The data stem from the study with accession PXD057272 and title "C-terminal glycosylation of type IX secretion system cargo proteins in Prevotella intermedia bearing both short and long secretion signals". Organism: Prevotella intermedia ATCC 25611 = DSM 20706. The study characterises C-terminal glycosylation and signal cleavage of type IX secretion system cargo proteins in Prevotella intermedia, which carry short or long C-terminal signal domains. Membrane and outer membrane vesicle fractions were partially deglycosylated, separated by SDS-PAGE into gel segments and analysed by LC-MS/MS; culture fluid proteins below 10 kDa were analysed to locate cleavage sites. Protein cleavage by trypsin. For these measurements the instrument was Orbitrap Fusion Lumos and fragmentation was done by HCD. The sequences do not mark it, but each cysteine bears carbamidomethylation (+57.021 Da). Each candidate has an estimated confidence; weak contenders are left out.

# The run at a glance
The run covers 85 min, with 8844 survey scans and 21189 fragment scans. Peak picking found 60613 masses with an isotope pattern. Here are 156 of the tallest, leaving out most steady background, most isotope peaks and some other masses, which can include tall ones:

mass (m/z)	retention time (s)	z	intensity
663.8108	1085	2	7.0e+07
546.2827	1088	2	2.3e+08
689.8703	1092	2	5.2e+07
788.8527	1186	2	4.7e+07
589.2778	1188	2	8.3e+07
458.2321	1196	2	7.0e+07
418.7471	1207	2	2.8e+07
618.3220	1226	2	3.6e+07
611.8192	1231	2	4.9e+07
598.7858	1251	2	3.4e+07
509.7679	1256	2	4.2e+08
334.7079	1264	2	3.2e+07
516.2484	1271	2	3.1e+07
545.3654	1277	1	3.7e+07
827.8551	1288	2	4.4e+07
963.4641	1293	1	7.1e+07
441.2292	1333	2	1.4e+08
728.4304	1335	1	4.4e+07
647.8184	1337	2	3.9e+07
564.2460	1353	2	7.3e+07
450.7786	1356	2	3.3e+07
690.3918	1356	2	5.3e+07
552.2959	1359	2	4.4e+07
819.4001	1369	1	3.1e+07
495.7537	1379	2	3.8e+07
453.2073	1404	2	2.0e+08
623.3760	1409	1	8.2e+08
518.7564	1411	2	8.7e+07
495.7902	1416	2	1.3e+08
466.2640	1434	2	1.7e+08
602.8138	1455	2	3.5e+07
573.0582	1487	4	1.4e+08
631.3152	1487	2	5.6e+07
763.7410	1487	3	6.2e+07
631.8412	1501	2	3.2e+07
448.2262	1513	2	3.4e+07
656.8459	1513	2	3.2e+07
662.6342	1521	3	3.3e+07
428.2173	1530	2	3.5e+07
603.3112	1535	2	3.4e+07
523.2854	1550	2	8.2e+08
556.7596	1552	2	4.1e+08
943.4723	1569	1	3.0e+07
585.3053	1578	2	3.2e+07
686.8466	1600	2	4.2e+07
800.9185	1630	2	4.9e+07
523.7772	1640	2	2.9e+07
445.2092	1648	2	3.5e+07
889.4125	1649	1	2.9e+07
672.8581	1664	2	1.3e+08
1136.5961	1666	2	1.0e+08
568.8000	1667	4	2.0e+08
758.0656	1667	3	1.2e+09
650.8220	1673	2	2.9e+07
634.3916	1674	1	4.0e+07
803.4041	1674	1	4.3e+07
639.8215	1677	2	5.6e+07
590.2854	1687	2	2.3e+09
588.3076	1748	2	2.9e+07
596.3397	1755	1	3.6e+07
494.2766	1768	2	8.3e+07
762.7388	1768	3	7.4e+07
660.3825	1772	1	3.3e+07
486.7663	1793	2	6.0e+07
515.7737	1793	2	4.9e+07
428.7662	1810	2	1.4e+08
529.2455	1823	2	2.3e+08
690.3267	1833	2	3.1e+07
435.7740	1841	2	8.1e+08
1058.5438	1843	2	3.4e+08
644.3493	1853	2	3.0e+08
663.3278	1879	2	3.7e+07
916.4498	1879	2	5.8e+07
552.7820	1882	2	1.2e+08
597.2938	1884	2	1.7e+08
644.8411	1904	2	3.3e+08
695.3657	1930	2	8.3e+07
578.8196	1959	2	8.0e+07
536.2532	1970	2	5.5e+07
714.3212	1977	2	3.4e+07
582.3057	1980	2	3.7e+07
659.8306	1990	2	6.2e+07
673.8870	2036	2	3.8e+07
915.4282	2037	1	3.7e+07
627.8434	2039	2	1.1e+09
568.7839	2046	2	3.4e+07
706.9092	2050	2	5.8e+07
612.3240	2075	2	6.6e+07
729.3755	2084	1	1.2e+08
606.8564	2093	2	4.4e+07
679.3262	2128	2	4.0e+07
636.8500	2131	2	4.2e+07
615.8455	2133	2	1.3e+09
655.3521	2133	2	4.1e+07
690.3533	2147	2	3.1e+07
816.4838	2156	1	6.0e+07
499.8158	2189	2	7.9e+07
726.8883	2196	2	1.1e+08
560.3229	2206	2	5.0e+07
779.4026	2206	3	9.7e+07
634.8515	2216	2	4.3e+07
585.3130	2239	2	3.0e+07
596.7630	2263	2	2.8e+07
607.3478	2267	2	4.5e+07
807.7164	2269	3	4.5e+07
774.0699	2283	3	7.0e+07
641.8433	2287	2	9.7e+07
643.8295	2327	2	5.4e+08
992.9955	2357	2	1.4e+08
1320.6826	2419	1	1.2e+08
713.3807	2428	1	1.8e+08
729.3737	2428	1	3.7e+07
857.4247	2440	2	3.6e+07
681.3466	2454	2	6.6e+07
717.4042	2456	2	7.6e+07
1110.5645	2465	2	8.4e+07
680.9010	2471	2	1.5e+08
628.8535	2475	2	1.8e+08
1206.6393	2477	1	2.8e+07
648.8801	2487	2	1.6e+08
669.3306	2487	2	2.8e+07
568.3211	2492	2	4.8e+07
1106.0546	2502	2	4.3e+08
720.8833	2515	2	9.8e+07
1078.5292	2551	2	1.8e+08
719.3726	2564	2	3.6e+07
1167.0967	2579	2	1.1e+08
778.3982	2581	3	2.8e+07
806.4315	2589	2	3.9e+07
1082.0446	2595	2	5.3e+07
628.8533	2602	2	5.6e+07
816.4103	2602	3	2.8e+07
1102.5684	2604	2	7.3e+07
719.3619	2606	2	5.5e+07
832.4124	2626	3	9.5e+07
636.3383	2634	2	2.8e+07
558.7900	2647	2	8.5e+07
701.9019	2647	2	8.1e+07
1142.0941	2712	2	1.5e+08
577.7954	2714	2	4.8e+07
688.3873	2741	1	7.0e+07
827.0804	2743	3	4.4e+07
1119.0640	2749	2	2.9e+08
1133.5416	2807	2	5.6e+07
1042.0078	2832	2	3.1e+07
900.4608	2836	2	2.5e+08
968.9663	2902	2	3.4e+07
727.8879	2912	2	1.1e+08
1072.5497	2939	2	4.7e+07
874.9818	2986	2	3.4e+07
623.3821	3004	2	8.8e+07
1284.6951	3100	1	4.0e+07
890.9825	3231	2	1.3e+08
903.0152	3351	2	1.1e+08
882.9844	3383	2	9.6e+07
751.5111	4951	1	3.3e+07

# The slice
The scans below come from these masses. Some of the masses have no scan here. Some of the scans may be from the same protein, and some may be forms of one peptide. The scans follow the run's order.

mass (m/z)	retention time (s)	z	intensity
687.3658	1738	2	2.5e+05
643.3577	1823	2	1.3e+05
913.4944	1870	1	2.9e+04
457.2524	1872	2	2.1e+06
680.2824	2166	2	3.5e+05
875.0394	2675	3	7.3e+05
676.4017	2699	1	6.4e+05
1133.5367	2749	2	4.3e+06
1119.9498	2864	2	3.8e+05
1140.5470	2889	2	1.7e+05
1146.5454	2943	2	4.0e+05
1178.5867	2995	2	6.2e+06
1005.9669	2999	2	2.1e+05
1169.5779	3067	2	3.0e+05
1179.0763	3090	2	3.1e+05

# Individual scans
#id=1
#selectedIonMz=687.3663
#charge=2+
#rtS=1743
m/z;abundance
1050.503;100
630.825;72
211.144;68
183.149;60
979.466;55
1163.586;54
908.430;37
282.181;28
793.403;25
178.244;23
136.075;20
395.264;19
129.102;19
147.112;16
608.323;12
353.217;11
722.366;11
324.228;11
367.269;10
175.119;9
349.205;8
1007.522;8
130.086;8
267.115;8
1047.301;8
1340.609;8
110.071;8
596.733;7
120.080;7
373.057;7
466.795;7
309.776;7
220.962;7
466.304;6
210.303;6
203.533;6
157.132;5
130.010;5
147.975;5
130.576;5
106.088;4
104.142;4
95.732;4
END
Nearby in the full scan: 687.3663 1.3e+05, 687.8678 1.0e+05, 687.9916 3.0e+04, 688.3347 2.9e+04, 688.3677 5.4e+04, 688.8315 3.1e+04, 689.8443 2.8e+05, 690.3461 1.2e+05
First choice: LPLAADANTGTTTK (0.99)
Source protein: Hemin-binding protein (CTM50_00230, A0A2D3NA98)
What each peak is:
- y11, 1050.503
- y13²⁺, 630.825
- b2, 211.144
- a2, 183.149
- y10, 979.466
- y12, 1163.586
- y9, 908.430
- internal PLA, 282.181
- y8, 793.403
- b4, 395.264
- y1-H2O, 129.102
- y1, 147.112
- y6, 608.323
- internal PLAA, 353.217
- y7, 722.366
- b3, 324.228
- a4, 367.269
- y3, 349.205
- b11-H2O, 1007.522
- y1-NH3, 130.086
- b5, 466.304

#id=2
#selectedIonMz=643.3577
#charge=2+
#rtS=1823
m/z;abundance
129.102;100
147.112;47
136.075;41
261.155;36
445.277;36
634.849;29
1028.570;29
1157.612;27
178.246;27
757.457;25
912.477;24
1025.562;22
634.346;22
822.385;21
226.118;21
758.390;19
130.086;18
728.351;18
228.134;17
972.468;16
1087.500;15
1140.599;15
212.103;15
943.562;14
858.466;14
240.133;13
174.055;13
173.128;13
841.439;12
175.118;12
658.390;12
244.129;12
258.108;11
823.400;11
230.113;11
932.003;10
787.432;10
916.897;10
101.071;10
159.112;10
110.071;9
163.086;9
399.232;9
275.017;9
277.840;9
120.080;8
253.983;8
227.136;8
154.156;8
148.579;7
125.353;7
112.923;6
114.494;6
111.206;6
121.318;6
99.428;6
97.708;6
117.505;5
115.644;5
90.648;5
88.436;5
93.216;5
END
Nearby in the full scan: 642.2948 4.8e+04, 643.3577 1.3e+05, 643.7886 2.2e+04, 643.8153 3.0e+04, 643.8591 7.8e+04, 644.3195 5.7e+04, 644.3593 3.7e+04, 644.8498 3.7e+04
First choice: KQ(deam)GLANDIALNK (0.99)
Source protein: Hemin-binding protein (CTM50_00230, A0A2D3NA98)
What each peak is:
- y1-H2O, 129.102
- y1, 147.112
- y2, 261.155
- y4, 445.277
- precursor-NH3²⁺, 634.849
- y10, 1028.570
- y11, 1157.612
- b9, 912.477
- b10, 1025.562
- precursor-H2O²⁺, 634.346
- y1-NH3, 130.086
- b7, 728.351
- y8, 858.466
- b2-H2O, 240.133
- b8, 841.439
- y2-NH3, 244.129
- y7, 787.432

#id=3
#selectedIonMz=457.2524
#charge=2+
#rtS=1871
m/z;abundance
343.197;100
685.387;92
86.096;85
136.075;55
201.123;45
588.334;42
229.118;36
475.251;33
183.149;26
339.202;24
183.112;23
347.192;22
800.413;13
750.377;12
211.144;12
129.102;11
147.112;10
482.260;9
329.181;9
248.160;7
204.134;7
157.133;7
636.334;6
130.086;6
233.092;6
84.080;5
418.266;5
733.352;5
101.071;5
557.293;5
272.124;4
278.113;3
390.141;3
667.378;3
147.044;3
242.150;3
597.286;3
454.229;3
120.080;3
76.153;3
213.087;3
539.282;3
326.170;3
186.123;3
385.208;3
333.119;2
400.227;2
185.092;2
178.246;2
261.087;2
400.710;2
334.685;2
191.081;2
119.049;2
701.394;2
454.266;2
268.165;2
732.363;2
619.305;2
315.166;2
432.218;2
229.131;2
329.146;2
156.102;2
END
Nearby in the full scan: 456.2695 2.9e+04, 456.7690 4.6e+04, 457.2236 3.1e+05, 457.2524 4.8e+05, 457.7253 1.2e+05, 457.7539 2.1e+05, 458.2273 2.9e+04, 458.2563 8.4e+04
First choice: IDPLQE(me)GK (0.90)
Source protein: Hemin-binding protein (CTM50_00230, A0A2D3NA98)
What each peak is:
- y6²⁺, 343.197
- y6, 685.387
- L/I immonium, 86.096
- a2, 201.123
- y5, 588.334
- b2, 229.118
- y4, 475.251
- internal PL-CO, 183.149
- internal PLQ, 339.202
- y3, 347.192
- y7, 800.413
- internal PL, 211.144
- y1-H2O, 129.102
- y1, 147.112
- internal PLQE(me), 482.260
- y3-H2O, 329.181
- y2, 204.134
- y1-NH3, 130.086
- K-NH3 immonium, 84.080
- Q immonium, 101.071
- internal QE(me), 272.124
- y6-H2O, 667.378
- internal LQ, 242.150
- internal DPLQ, 454.229
- internal DP, 213.087
- internal PLQE(me)G, 539.282
- b3, 326.170
- y2-H2O, 186.123
- internal LQE(me), 385.208
- internal DP-CO, 185.092
- y7²⁺, 400.710
- y6-NH3²⁺, 334.685
- internal QE(me)G, 329.146

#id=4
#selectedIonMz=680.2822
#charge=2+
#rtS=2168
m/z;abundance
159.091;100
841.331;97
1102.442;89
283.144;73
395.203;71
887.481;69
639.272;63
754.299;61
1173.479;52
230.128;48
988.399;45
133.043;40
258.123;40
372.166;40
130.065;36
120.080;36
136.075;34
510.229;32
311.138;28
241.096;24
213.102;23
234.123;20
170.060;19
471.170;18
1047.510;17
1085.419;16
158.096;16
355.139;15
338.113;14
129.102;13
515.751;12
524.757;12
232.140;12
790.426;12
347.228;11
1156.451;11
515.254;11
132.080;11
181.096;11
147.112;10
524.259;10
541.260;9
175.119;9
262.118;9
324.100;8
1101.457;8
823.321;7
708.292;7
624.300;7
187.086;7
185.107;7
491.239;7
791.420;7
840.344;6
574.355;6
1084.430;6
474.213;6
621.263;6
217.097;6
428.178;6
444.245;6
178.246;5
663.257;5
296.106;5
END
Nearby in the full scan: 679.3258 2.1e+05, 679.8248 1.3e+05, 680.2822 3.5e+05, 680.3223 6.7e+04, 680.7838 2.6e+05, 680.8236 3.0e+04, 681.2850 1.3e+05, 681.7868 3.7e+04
First choice: WANFSN(deam)EDYGR (0.99)
Source protein: Hemin-binding protein (CTM50_00230, A0A2D3NA98)
What each peak is:
- W immonium, 159.091
- y7, 841.331
- y9, 1102.442
- y3, 395.203
- y5, 639.272
- y6, 754.299
- y10, 1173.479
- a2, 230.128
- y8, 988.399
- b2, 258.123
- b3, 372.166
- F immonium, 120.080
- Y immonium, 136.075
- y4, 510.229
- internal NF-CO, 234.123
- y9-NH3, 1085.419
- b3-NH3, 355.139
- y2, 232.140
- y10-NH3, 1156.451
- y1, 175.119
- internal NF, 262.118
- y7-H2O, 823.321
- y9-H2O, 1084.430
- y5-H2O, 621.263

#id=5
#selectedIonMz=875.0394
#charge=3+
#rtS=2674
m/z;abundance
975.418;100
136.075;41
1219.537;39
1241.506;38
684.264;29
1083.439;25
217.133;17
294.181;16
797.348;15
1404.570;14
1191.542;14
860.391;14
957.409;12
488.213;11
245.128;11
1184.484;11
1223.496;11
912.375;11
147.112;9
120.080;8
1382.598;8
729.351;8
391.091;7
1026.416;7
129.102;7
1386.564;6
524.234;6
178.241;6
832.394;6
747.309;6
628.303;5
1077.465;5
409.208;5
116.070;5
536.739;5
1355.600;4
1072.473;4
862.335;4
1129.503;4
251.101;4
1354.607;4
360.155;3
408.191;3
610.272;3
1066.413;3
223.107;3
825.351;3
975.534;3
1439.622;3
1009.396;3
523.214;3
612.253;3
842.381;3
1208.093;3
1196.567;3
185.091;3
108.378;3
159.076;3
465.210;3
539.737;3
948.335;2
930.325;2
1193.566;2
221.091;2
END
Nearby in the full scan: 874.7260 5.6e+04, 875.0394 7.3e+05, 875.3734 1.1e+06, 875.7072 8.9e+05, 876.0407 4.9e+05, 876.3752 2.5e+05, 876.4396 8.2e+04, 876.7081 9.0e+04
First choice: IDRNETMDPFYGTGNDICDDFK (0.99)
Source protein: Hemin-binding protein (CTM50_00230, A0A2D3NA98)
What each peak is:
- b8, 975.418
- Y immonium, 136.075
- b10, 1219.537
- y11, 1241.506
- y5, 684.264
- y9, 1083.439
- internal PF-CO, 217.133
- y2, 294.181
- y6, 797.348
- y12, 1404.570
- a10, 1191.542
- b7, 860.391
- b8-H2O, 957.409
- b8²⁺, 488.213
- internal PF, 245.128
- y10, 1184.484
- y11-H2O, 1223.496
- y7, 912.375
- y1, 147.112
- F immonium, 120.080
- b11, 1382.598
- b6, 729.351
- internal CDD, 391.091
- y8, 1026.416
- y1-H2O, 129.102
- y12-H2O, 1386.564
- y4, 524.234
- a7, 832.394
- b5, 628.303
- y3, 409.208
- b9²⁺, 536.739
- a11 isotope, 1355.600
- b9, 1072.473
- a11, 1354.607
- internal DPF, 360.155
- internal PFY, 408.191
- b10²⁺, 610.272
- y9-NH3, 1066.413
- b12, 1439.622
- y8-NH3, 1009.396
- internal DPFY, 523.214
- y11-H2O²⁺, 612.253
- b7-H2O, 842.381
- internal GT, 159.076
- internal PFYG, 465.210
- internal YG, 221.091

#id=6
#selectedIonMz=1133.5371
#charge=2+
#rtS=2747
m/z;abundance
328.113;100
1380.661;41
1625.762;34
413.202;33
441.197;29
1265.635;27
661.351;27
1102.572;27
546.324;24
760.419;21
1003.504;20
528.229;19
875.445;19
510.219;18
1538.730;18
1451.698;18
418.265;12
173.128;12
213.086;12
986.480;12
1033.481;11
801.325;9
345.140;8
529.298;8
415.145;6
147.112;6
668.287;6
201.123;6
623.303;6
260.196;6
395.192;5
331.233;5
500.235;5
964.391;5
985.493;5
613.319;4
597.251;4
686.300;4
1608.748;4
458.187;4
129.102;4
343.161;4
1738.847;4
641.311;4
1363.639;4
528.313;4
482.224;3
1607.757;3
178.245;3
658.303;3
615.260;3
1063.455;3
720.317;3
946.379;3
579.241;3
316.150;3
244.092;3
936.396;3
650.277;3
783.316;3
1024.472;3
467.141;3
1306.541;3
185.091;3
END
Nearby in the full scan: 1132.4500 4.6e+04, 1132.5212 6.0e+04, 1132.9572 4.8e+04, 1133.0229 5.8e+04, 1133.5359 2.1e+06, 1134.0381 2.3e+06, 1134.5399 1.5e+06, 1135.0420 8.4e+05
First choice: SLPDDISSADYVQDVDQSALK (0.99)
Source protein: Hemin-binding protein (CTM50_00230, A0A2D3NA98)
What each peak is:
- internal PDD, 328.113
- y12, 1380.661
- y15, 1625.762
- b4, 413.202
- internal LPDD, 441.197
- y11, 1265.635
- y6, 661.351
- y10, 1102.572
- y5, 546.324
- y7, 760.419
- y9, 1003.504
- b5, 528.229
- y8, 875.445
- b5-H2O, 510.219
- y14, 1538.730
- y13, 1451.698
- y4, 418.265
- a2, 173.128
- internal PD, 213.086
- y9-NH3, 986.480
- y19²⁺, 1033.481
- y5-NH3, 529.298
- y1, 147.112
- b2, 201.123
- b6-H2O, 623.303
- y2, 260.196
- b4-H2O, 395.192
- y3, 331.233
- a5, 500.235
- y9-H2O, 985.493
- a6, 613.319
- y15-NH3, 1608.748
- internal QDVD, 458.187
- y1-H2O, 129.102
- internal VQD, 343.161
- y16, 1738.847
- b6, 641.311
- y12-NH3, 1363.639
- y5-H2O, 528.313
- y15-H2O, 1607.757
- internal PDDISS, 615.260
- internal DIS, 316.150
- internal QD, 244.092
- y19-H2O²⁺, 1024.472
- internal PD-CO, 185.091

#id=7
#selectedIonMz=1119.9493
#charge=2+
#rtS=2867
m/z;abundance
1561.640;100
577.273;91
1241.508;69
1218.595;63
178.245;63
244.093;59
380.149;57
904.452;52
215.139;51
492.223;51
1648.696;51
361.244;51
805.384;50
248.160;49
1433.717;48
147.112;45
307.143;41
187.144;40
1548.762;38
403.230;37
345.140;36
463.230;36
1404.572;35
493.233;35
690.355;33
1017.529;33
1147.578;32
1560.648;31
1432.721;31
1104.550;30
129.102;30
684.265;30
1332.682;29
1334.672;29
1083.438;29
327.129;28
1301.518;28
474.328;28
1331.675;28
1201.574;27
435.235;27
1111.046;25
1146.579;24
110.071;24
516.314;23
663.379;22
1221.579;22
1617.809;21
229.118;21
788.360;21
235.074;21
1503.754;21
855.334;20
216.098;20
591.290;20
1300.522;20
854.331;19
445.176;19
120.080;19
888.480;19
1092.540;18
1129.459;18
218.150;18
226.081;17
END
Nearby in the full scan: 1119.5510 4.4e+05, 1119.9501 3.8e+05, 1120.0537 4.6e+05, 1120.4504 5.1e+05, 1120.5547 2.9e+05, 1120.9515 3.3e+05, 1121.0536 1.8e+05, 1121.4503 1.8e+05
Compared with scan 5, this peptide measures about 384.21 Da lighter. The peaks in common include scan 5's y1, y5, y9, y11 and y12. Moved by the same mass: that scan's b5 to 244.093 (b2 here), b6 to 345.140 (b3 here).
First choice: NETMDPFYGTGNDICDDFK (0.90)
Source protein: Hemin-binding protein (CTM50_00230, A0A2D3NA98)
What each peak is:
- y11, 1241.508
- b2, 244.093
- y14, 1648.696
- y1, 147.112
- b3, 345.140
- y12, 1404.572
- y1-H2O, 129.102
- y5, 684.265
- y9, 1083.438
- b3-H2O, 327.129
- a2, 216.098
- F immonium, 120.080
- b2-H2O, 226.081

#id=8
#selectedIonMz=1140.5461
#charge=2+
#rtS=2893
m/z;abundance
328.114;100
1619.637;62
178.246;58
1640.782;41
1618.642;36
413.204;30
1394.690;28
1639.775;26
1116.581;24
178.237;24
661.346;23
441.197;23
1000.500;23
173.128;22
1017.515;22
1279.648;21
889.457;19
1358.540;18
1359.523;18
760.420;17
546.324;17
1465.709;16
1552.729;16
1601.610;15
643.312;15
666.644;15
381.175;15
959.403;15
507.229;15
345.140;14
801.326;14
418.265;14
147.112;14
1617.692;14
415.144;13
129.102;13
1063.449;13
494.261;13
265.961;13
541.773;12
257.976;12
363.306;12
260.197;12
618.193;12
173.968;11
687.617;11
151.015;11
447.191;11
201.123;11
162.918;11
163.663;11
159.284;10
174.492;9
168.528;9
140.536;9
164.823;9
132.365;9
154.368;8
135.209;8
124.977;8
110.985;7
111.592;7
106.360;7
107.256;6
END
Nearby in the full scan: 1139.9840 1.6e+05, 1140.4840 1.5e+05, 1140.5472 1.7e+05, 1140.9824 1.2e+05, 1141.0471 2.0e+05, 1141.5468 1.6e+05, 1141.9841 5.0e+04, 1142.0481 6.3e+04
First choice: no reliable match

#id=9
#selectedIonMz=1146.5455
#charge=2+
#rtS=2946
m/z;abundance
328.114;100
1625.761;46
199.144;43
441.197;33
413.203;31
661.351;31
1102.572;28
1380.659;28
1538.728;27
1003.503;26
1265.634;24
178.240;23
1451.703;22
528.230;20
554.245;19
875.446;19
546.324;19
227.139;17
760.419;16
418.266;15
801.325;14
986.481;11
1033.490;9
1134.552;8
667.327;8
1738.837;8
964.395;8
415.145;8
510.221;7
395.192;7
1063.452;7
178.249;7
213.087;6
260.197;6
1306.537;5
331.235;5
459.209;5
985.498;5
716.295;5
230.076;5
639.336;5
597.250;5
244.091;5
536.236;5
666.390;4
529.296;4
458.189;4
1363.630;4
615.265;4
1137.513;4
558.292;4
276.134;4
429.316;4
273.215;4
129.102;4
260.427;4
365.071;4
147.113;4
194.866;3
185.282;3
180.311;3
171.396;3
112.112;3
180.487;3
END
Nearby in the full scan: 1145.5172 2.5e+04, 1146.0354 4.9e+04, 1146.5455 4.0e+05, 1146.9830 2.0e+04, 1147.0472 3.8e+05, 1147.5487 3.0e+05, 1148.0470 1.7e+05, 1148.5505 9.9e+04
Compared with scan 6, the neutral mass is about 26.02 Da heavier. Shared peaks include scan 6's y10, y11, y12, y13, y14, y15, y16 and y19²⁺. Moved by the same mass: that scan's b2 to 227.139, b5 to 554.245, b6 to 667.327.
First choice: (+26)-SLPDDISSADYVQDVDQSALK (0.65)
Source protein: Hemin-binding protein (CTM50_00230, A0A2D3NA98), if the peptide is right
What each peak is:
- internal PDD, 328.114
- y15, 1625.761
- a2, 199.144
- internal LPDD, 441.197
- y6, 661.351
- y10, 1102.572
- y12, 1380.659
- y14, 1538.728
- y9, 1003.503
- y11, 1265.634
- y13, 1451.703
- internal PDDIS, 528.230
- b5, 554.245
- y8, 875.446
- y5, 546.324
- b2, 227.139
- y7, 760.419
- y4, 418.266
- y9-NH3, 986.481
- y19²⁺, 1033.490
- b6, 667.327
- y16, 1738.837
- internal PD, 213.087
- y2, 260.197
- y3, 331.235
- y9-H2O, 985.498
- a6, 639.336
- internal QD, 244.091
- b5-H2O, 536.236
- y5-NH3, 529.296
- internal QDVD, 458.189
- y12-NH3, 1363.630
- internal PDDISS, 615.265
- y1-H2O, 129.102
- y1, 147.113

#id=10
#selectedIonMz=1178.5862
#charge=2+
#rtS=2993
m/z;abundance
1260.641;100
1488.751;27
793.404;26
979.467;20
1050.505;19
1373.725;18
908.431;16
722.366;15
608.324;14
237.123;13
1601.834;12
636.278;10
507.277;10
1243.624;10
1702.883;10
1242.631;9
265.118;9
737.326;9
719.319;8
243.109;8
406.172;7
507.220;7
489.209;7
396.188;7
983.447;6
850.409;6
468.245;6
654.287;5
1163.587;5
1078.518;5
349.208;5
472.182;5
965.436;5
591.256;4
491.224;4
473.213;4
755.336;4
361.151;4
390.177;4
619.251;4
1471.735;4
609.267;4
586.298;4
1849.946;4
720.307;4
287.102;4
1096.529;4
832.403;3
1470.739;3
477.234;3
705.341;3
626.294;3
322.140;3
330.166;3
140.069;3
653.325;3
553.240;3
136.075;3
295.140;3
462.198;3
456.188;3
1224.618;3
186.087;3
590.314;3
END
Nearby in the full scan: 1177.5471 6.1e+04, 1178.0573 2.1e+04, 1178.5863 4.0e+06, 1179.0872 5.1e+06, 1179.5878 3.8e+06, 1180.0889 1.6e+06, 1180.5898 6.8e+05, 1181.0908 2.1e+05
Against scan 1, this peptide measures about 982.44 Da heavier. Recurring here: that scan's y3, y6, y7, y8, y9, y10, y11 and y12.
First choice: TYGGQFTIDLPLAADANTGTTTK (0.99)
Source protein: Hemin-binding protein (CTM50_00230, A0A2D3NA98)
What each peak is:
- y13, 1260.641
- y15, 1488.751
- y8, 793.404
- y10, 979.467
- y11, 1050.505
- y14, 1373.725
- y9, 908.431
- y7, 722.366
- y6, 608.324
- a2, 237.123
- y16, 1601.834
- b6-H2O, 636.278
- y5, 507.277
- y13-NH3, 1243.624
- y17, 1702.883
- y13-H2O, 1242.631
- b2, 265.118
- b7-H2O, 737.326
- internal GGQ, 243.109
- internal YGGQ, 406.172
- b5, 507.220
- b5-H2O, 489.209
- b9, 983.447
- b8-H2O, 850.409
- internal PLAAD, 468.245
- b6, 654.287
- y12, 1163.587
- b10-H2O, 1078.518
- y3, 349.208
- b9-H2O, 965.436
- b7, 755.336
- b4-H2O, 361.151
- internal GGQF, 390.177
- y15-NH3, 1471.735
- y18, 1849.946
- b10, 1096.529
- y15-H2O, 1470.739
- internal FTID, 477.234
- y7-NH3, 705.341
- a6, 626.294
- b3, 322.140
- internal TID, 330.166
- Y immonium, 136.075
- internal GQ, 186.087
- y6-H2O, 590.314

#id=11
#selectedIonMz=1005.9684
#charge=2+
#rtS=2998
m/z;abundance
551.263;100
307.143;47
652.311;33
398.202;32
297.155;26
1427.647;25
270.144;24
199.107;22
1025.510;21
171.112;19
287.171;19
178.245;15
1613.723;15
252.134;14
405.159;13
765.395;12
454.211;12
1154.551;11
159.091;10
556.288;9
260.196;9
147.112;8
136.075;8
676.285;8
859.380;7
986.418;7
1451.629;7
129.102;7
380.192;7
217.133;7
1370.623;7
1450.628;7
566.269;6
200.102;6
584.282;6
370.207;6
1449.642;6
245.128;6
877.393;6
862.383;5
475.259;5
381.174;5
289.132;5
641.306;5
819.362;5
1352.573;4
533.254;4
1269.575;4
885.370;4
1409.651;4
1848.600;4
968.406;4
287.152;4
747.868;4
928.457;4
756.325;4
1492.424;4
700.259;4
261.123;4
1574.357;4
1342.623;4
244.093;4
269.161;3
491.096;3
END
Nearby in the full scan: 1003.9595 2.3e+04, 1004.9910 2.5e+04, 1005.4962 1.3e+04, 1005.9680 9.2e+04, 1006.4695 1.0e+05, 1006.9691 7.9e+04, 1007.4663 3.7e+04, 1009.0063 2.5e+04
First choice: no reliable match

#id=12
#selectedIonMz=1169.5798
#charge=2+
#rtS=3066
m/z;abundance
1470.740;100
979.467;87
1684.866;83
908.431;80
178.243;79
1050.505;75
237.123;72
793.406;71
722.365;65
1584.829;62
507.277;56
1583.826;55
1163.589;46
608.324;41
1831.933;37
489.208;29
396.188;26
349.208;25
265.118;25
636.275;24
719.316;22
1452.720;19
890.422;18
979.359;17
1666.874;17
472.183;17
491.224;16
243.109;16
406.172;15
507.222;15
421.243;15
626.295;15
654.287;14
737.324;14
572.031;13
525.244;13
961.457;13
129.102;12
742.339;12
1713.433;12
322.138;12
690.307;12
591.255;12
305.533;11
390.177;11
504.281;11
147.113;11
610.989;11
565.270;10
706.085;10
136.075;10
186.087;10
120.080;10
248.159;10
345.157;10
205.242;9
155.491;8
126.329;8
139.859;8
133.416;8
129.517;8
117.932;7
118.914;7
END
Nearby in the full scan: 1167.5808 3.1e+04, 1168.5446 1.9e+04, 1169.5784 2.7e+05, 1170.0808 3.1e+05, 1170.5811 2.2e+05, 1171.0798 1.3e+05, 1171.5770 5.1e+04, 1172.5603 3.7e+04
Compared with scan 10, this peptide measures about 18.01 Da lighter. Shared peaks include that scan's y5, y6, y7, y8, y9, y10, y11 and y12. Moved by the same mass: that scan's y15 to 1470.740, y16 to 1583.826, y17 to 1684.866, y18 to 1831.933.
First choice: TYGGQFTID(-h2o)LPLAADANTGTTTK (0.85)
Source protein: Hemin-binding protein (CTM50_00230, A0A2D3NA98)
What each peak is:
- y15, 1470.740
- y10, 979.467
- y17, 1684.866
- y9, 908.431
- y11, 1050.505
- a2, 237.123
- y8, 793.406
- y7, 722.365
- y16 isotope, 1584.829
- y5, 507.277
- y16, 1583.826
- y12, 1163.589
- y6, 608.324
- y18, 1831.933
- b5-H2O, 489.208
- y3, 349.208
- b2, 265.118
- b6-H2O, 636.275
- y15-H2O, 1452.720
- y9-H2O, 890.422
- y17-H2O, 1666.874
- internal GGQ, 243.109
- internal YGGQ, 406.172
- b5, 507.222
- internal ID(-h2o)LP, 421.243
- a6, 626.295
- b6, 654.287
- b7-H2O, 737.324
- y10-H2O, 961.457
- y1-H2O, 129.102
- b3, 322.138
- internal GGQF, 390.177
- y1, 147.113
- Y immonium, 136.075
- internal GQ, 186.087
- F immonium, 120.080
- y2, 248.159

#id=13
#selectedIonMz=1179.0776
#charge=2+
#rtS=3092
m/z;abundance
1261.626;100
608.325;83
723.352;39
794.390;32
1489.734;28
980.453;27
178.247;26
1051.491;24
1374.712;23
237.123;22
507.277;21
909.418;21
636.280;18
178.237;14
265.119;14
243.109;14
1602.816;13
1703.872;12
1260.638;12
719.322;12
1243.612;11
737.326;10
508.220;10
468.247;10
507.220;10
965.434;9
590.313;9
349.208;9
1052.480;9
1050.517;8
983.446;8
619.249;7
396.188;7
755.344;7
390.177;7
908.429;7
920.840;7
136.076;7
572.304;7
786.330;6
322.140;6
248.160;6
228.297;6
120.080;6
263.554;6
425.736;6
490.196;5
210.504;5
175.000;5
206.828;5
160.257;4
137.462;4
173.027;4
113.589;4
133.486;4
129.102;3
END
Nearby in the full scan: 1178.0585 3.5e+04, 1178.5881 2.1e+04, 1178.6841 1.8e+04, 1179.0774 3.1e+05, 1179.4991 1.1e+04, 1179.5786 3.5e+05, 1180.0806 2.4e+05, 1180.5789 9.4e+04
Against scan 10, this peptide measures about 0.98 Da heavier. Recurring here: scan 10's b2, b3, b5, b9, y3, y5 and y6. Shifted by that mass: scan 10's y7 to 723.352, y8 to 794.390, y9 to 909.418, y10 to 980.453, y11 to 1051.491.
First choice: TYGGQFTIDLPLAADAN(deam)TGTTTK (0.99)
Source protein: Hemin-binding protein (CTM50_00230, A0A2D3NA98)
What each peak is:
- y13, 1261.626
- y6, 608.325
- y7, 723.352
- y8, 794.390
- y15, 1489.734
- y10, 980.453
- y11, 1051.491
- y14, 1374.712
- a2, 237.123
- y5, 507.277
- y9, 909.418
- b6-H2O, 636.280
- b2, 265.119
- internal GGQ, 243.109
- y16, 1602.816
- y17, 1703.872
- y13-H2O, 1243.612
- b7-H2O, 737.326
- internal PLAAD, 468.247
- b5, 507.220
- b9-H2O, 965.434
- y6-H2O, 590.313
- y3, 349.208
- b9, 983.446
- internal GGQF, 390.177
- Y immonium, 136.076
- b3, 322.140
- y2, 248.160
- F immonium, 120.080
- b5-NH3, 490.196
- y1-H2O, 129.102

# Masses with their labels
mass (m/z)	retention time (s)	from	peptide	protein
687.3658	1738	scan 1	LPLAADANTGTTTK	Hemin-binding protein (A0A2D3NA98)
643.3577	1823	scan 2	KQ(deam)GLANDIALNK	Hemin-binding protein (A0A2D3NA98)
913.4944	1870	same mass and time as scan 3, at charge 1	IDPLQE(me)GK	Hemin-binding protein (A0A2D3NA98)
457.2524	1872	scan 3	IDPLQE(me)GK	Hemin-binding protein (A0A2D3NA98)
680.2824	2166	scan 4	WANFSN(deam)EDYGR	Hemin-binding protein (A0A2D3NA98)
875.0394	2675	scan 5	IDRNETMDPFYGTGNDICDDFK	Hemin-binding protein (A0A2D3NA98)
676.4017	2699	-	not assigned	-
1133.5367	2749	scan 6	SLPDDISSADYVQDVDQSALK	Hemin-binding protein (A0A2D3NA98)
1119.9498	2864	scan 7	NETMDPFYGTGNDICDDFK	Hemin-binding protein (A0A2D3NA98)
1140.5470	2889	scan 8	not assigned	-
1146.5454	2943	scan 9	(+26)-SLPDDISSADYVQDVDQSALK (uncertain)	Hemin-binding protein (A0A2D3NA98), if the peptide is right
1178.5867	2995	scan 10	TYGGQFTIDLPLAADANTGTTTK	Hemin-binding protein (A0A2D3NA98)
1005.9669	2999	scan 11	not assigned	-
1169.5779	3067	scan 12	TYGGQFTID(-h2o)LPLAADANTGTTTK	Hemin-binding protein (A0A2D3NA98)
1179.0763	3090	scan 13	TYGGQFTIDLPLAADAN(deam)TGTTTK	Hemin-binding protein (A0A2D3NA98)

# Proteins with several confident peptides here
- Scans 1, 2, 3, 4, 5, 6, 7, 10, 12 and 13: 8 peptides of Hemin-binding protein (CTM50_00230, A0A2D3NA98). These scans cover residues 118-138, 146-157, 209-219, 292-314, 411-432 and 545-552 of its 654 residues. Scan 9 may belong here too.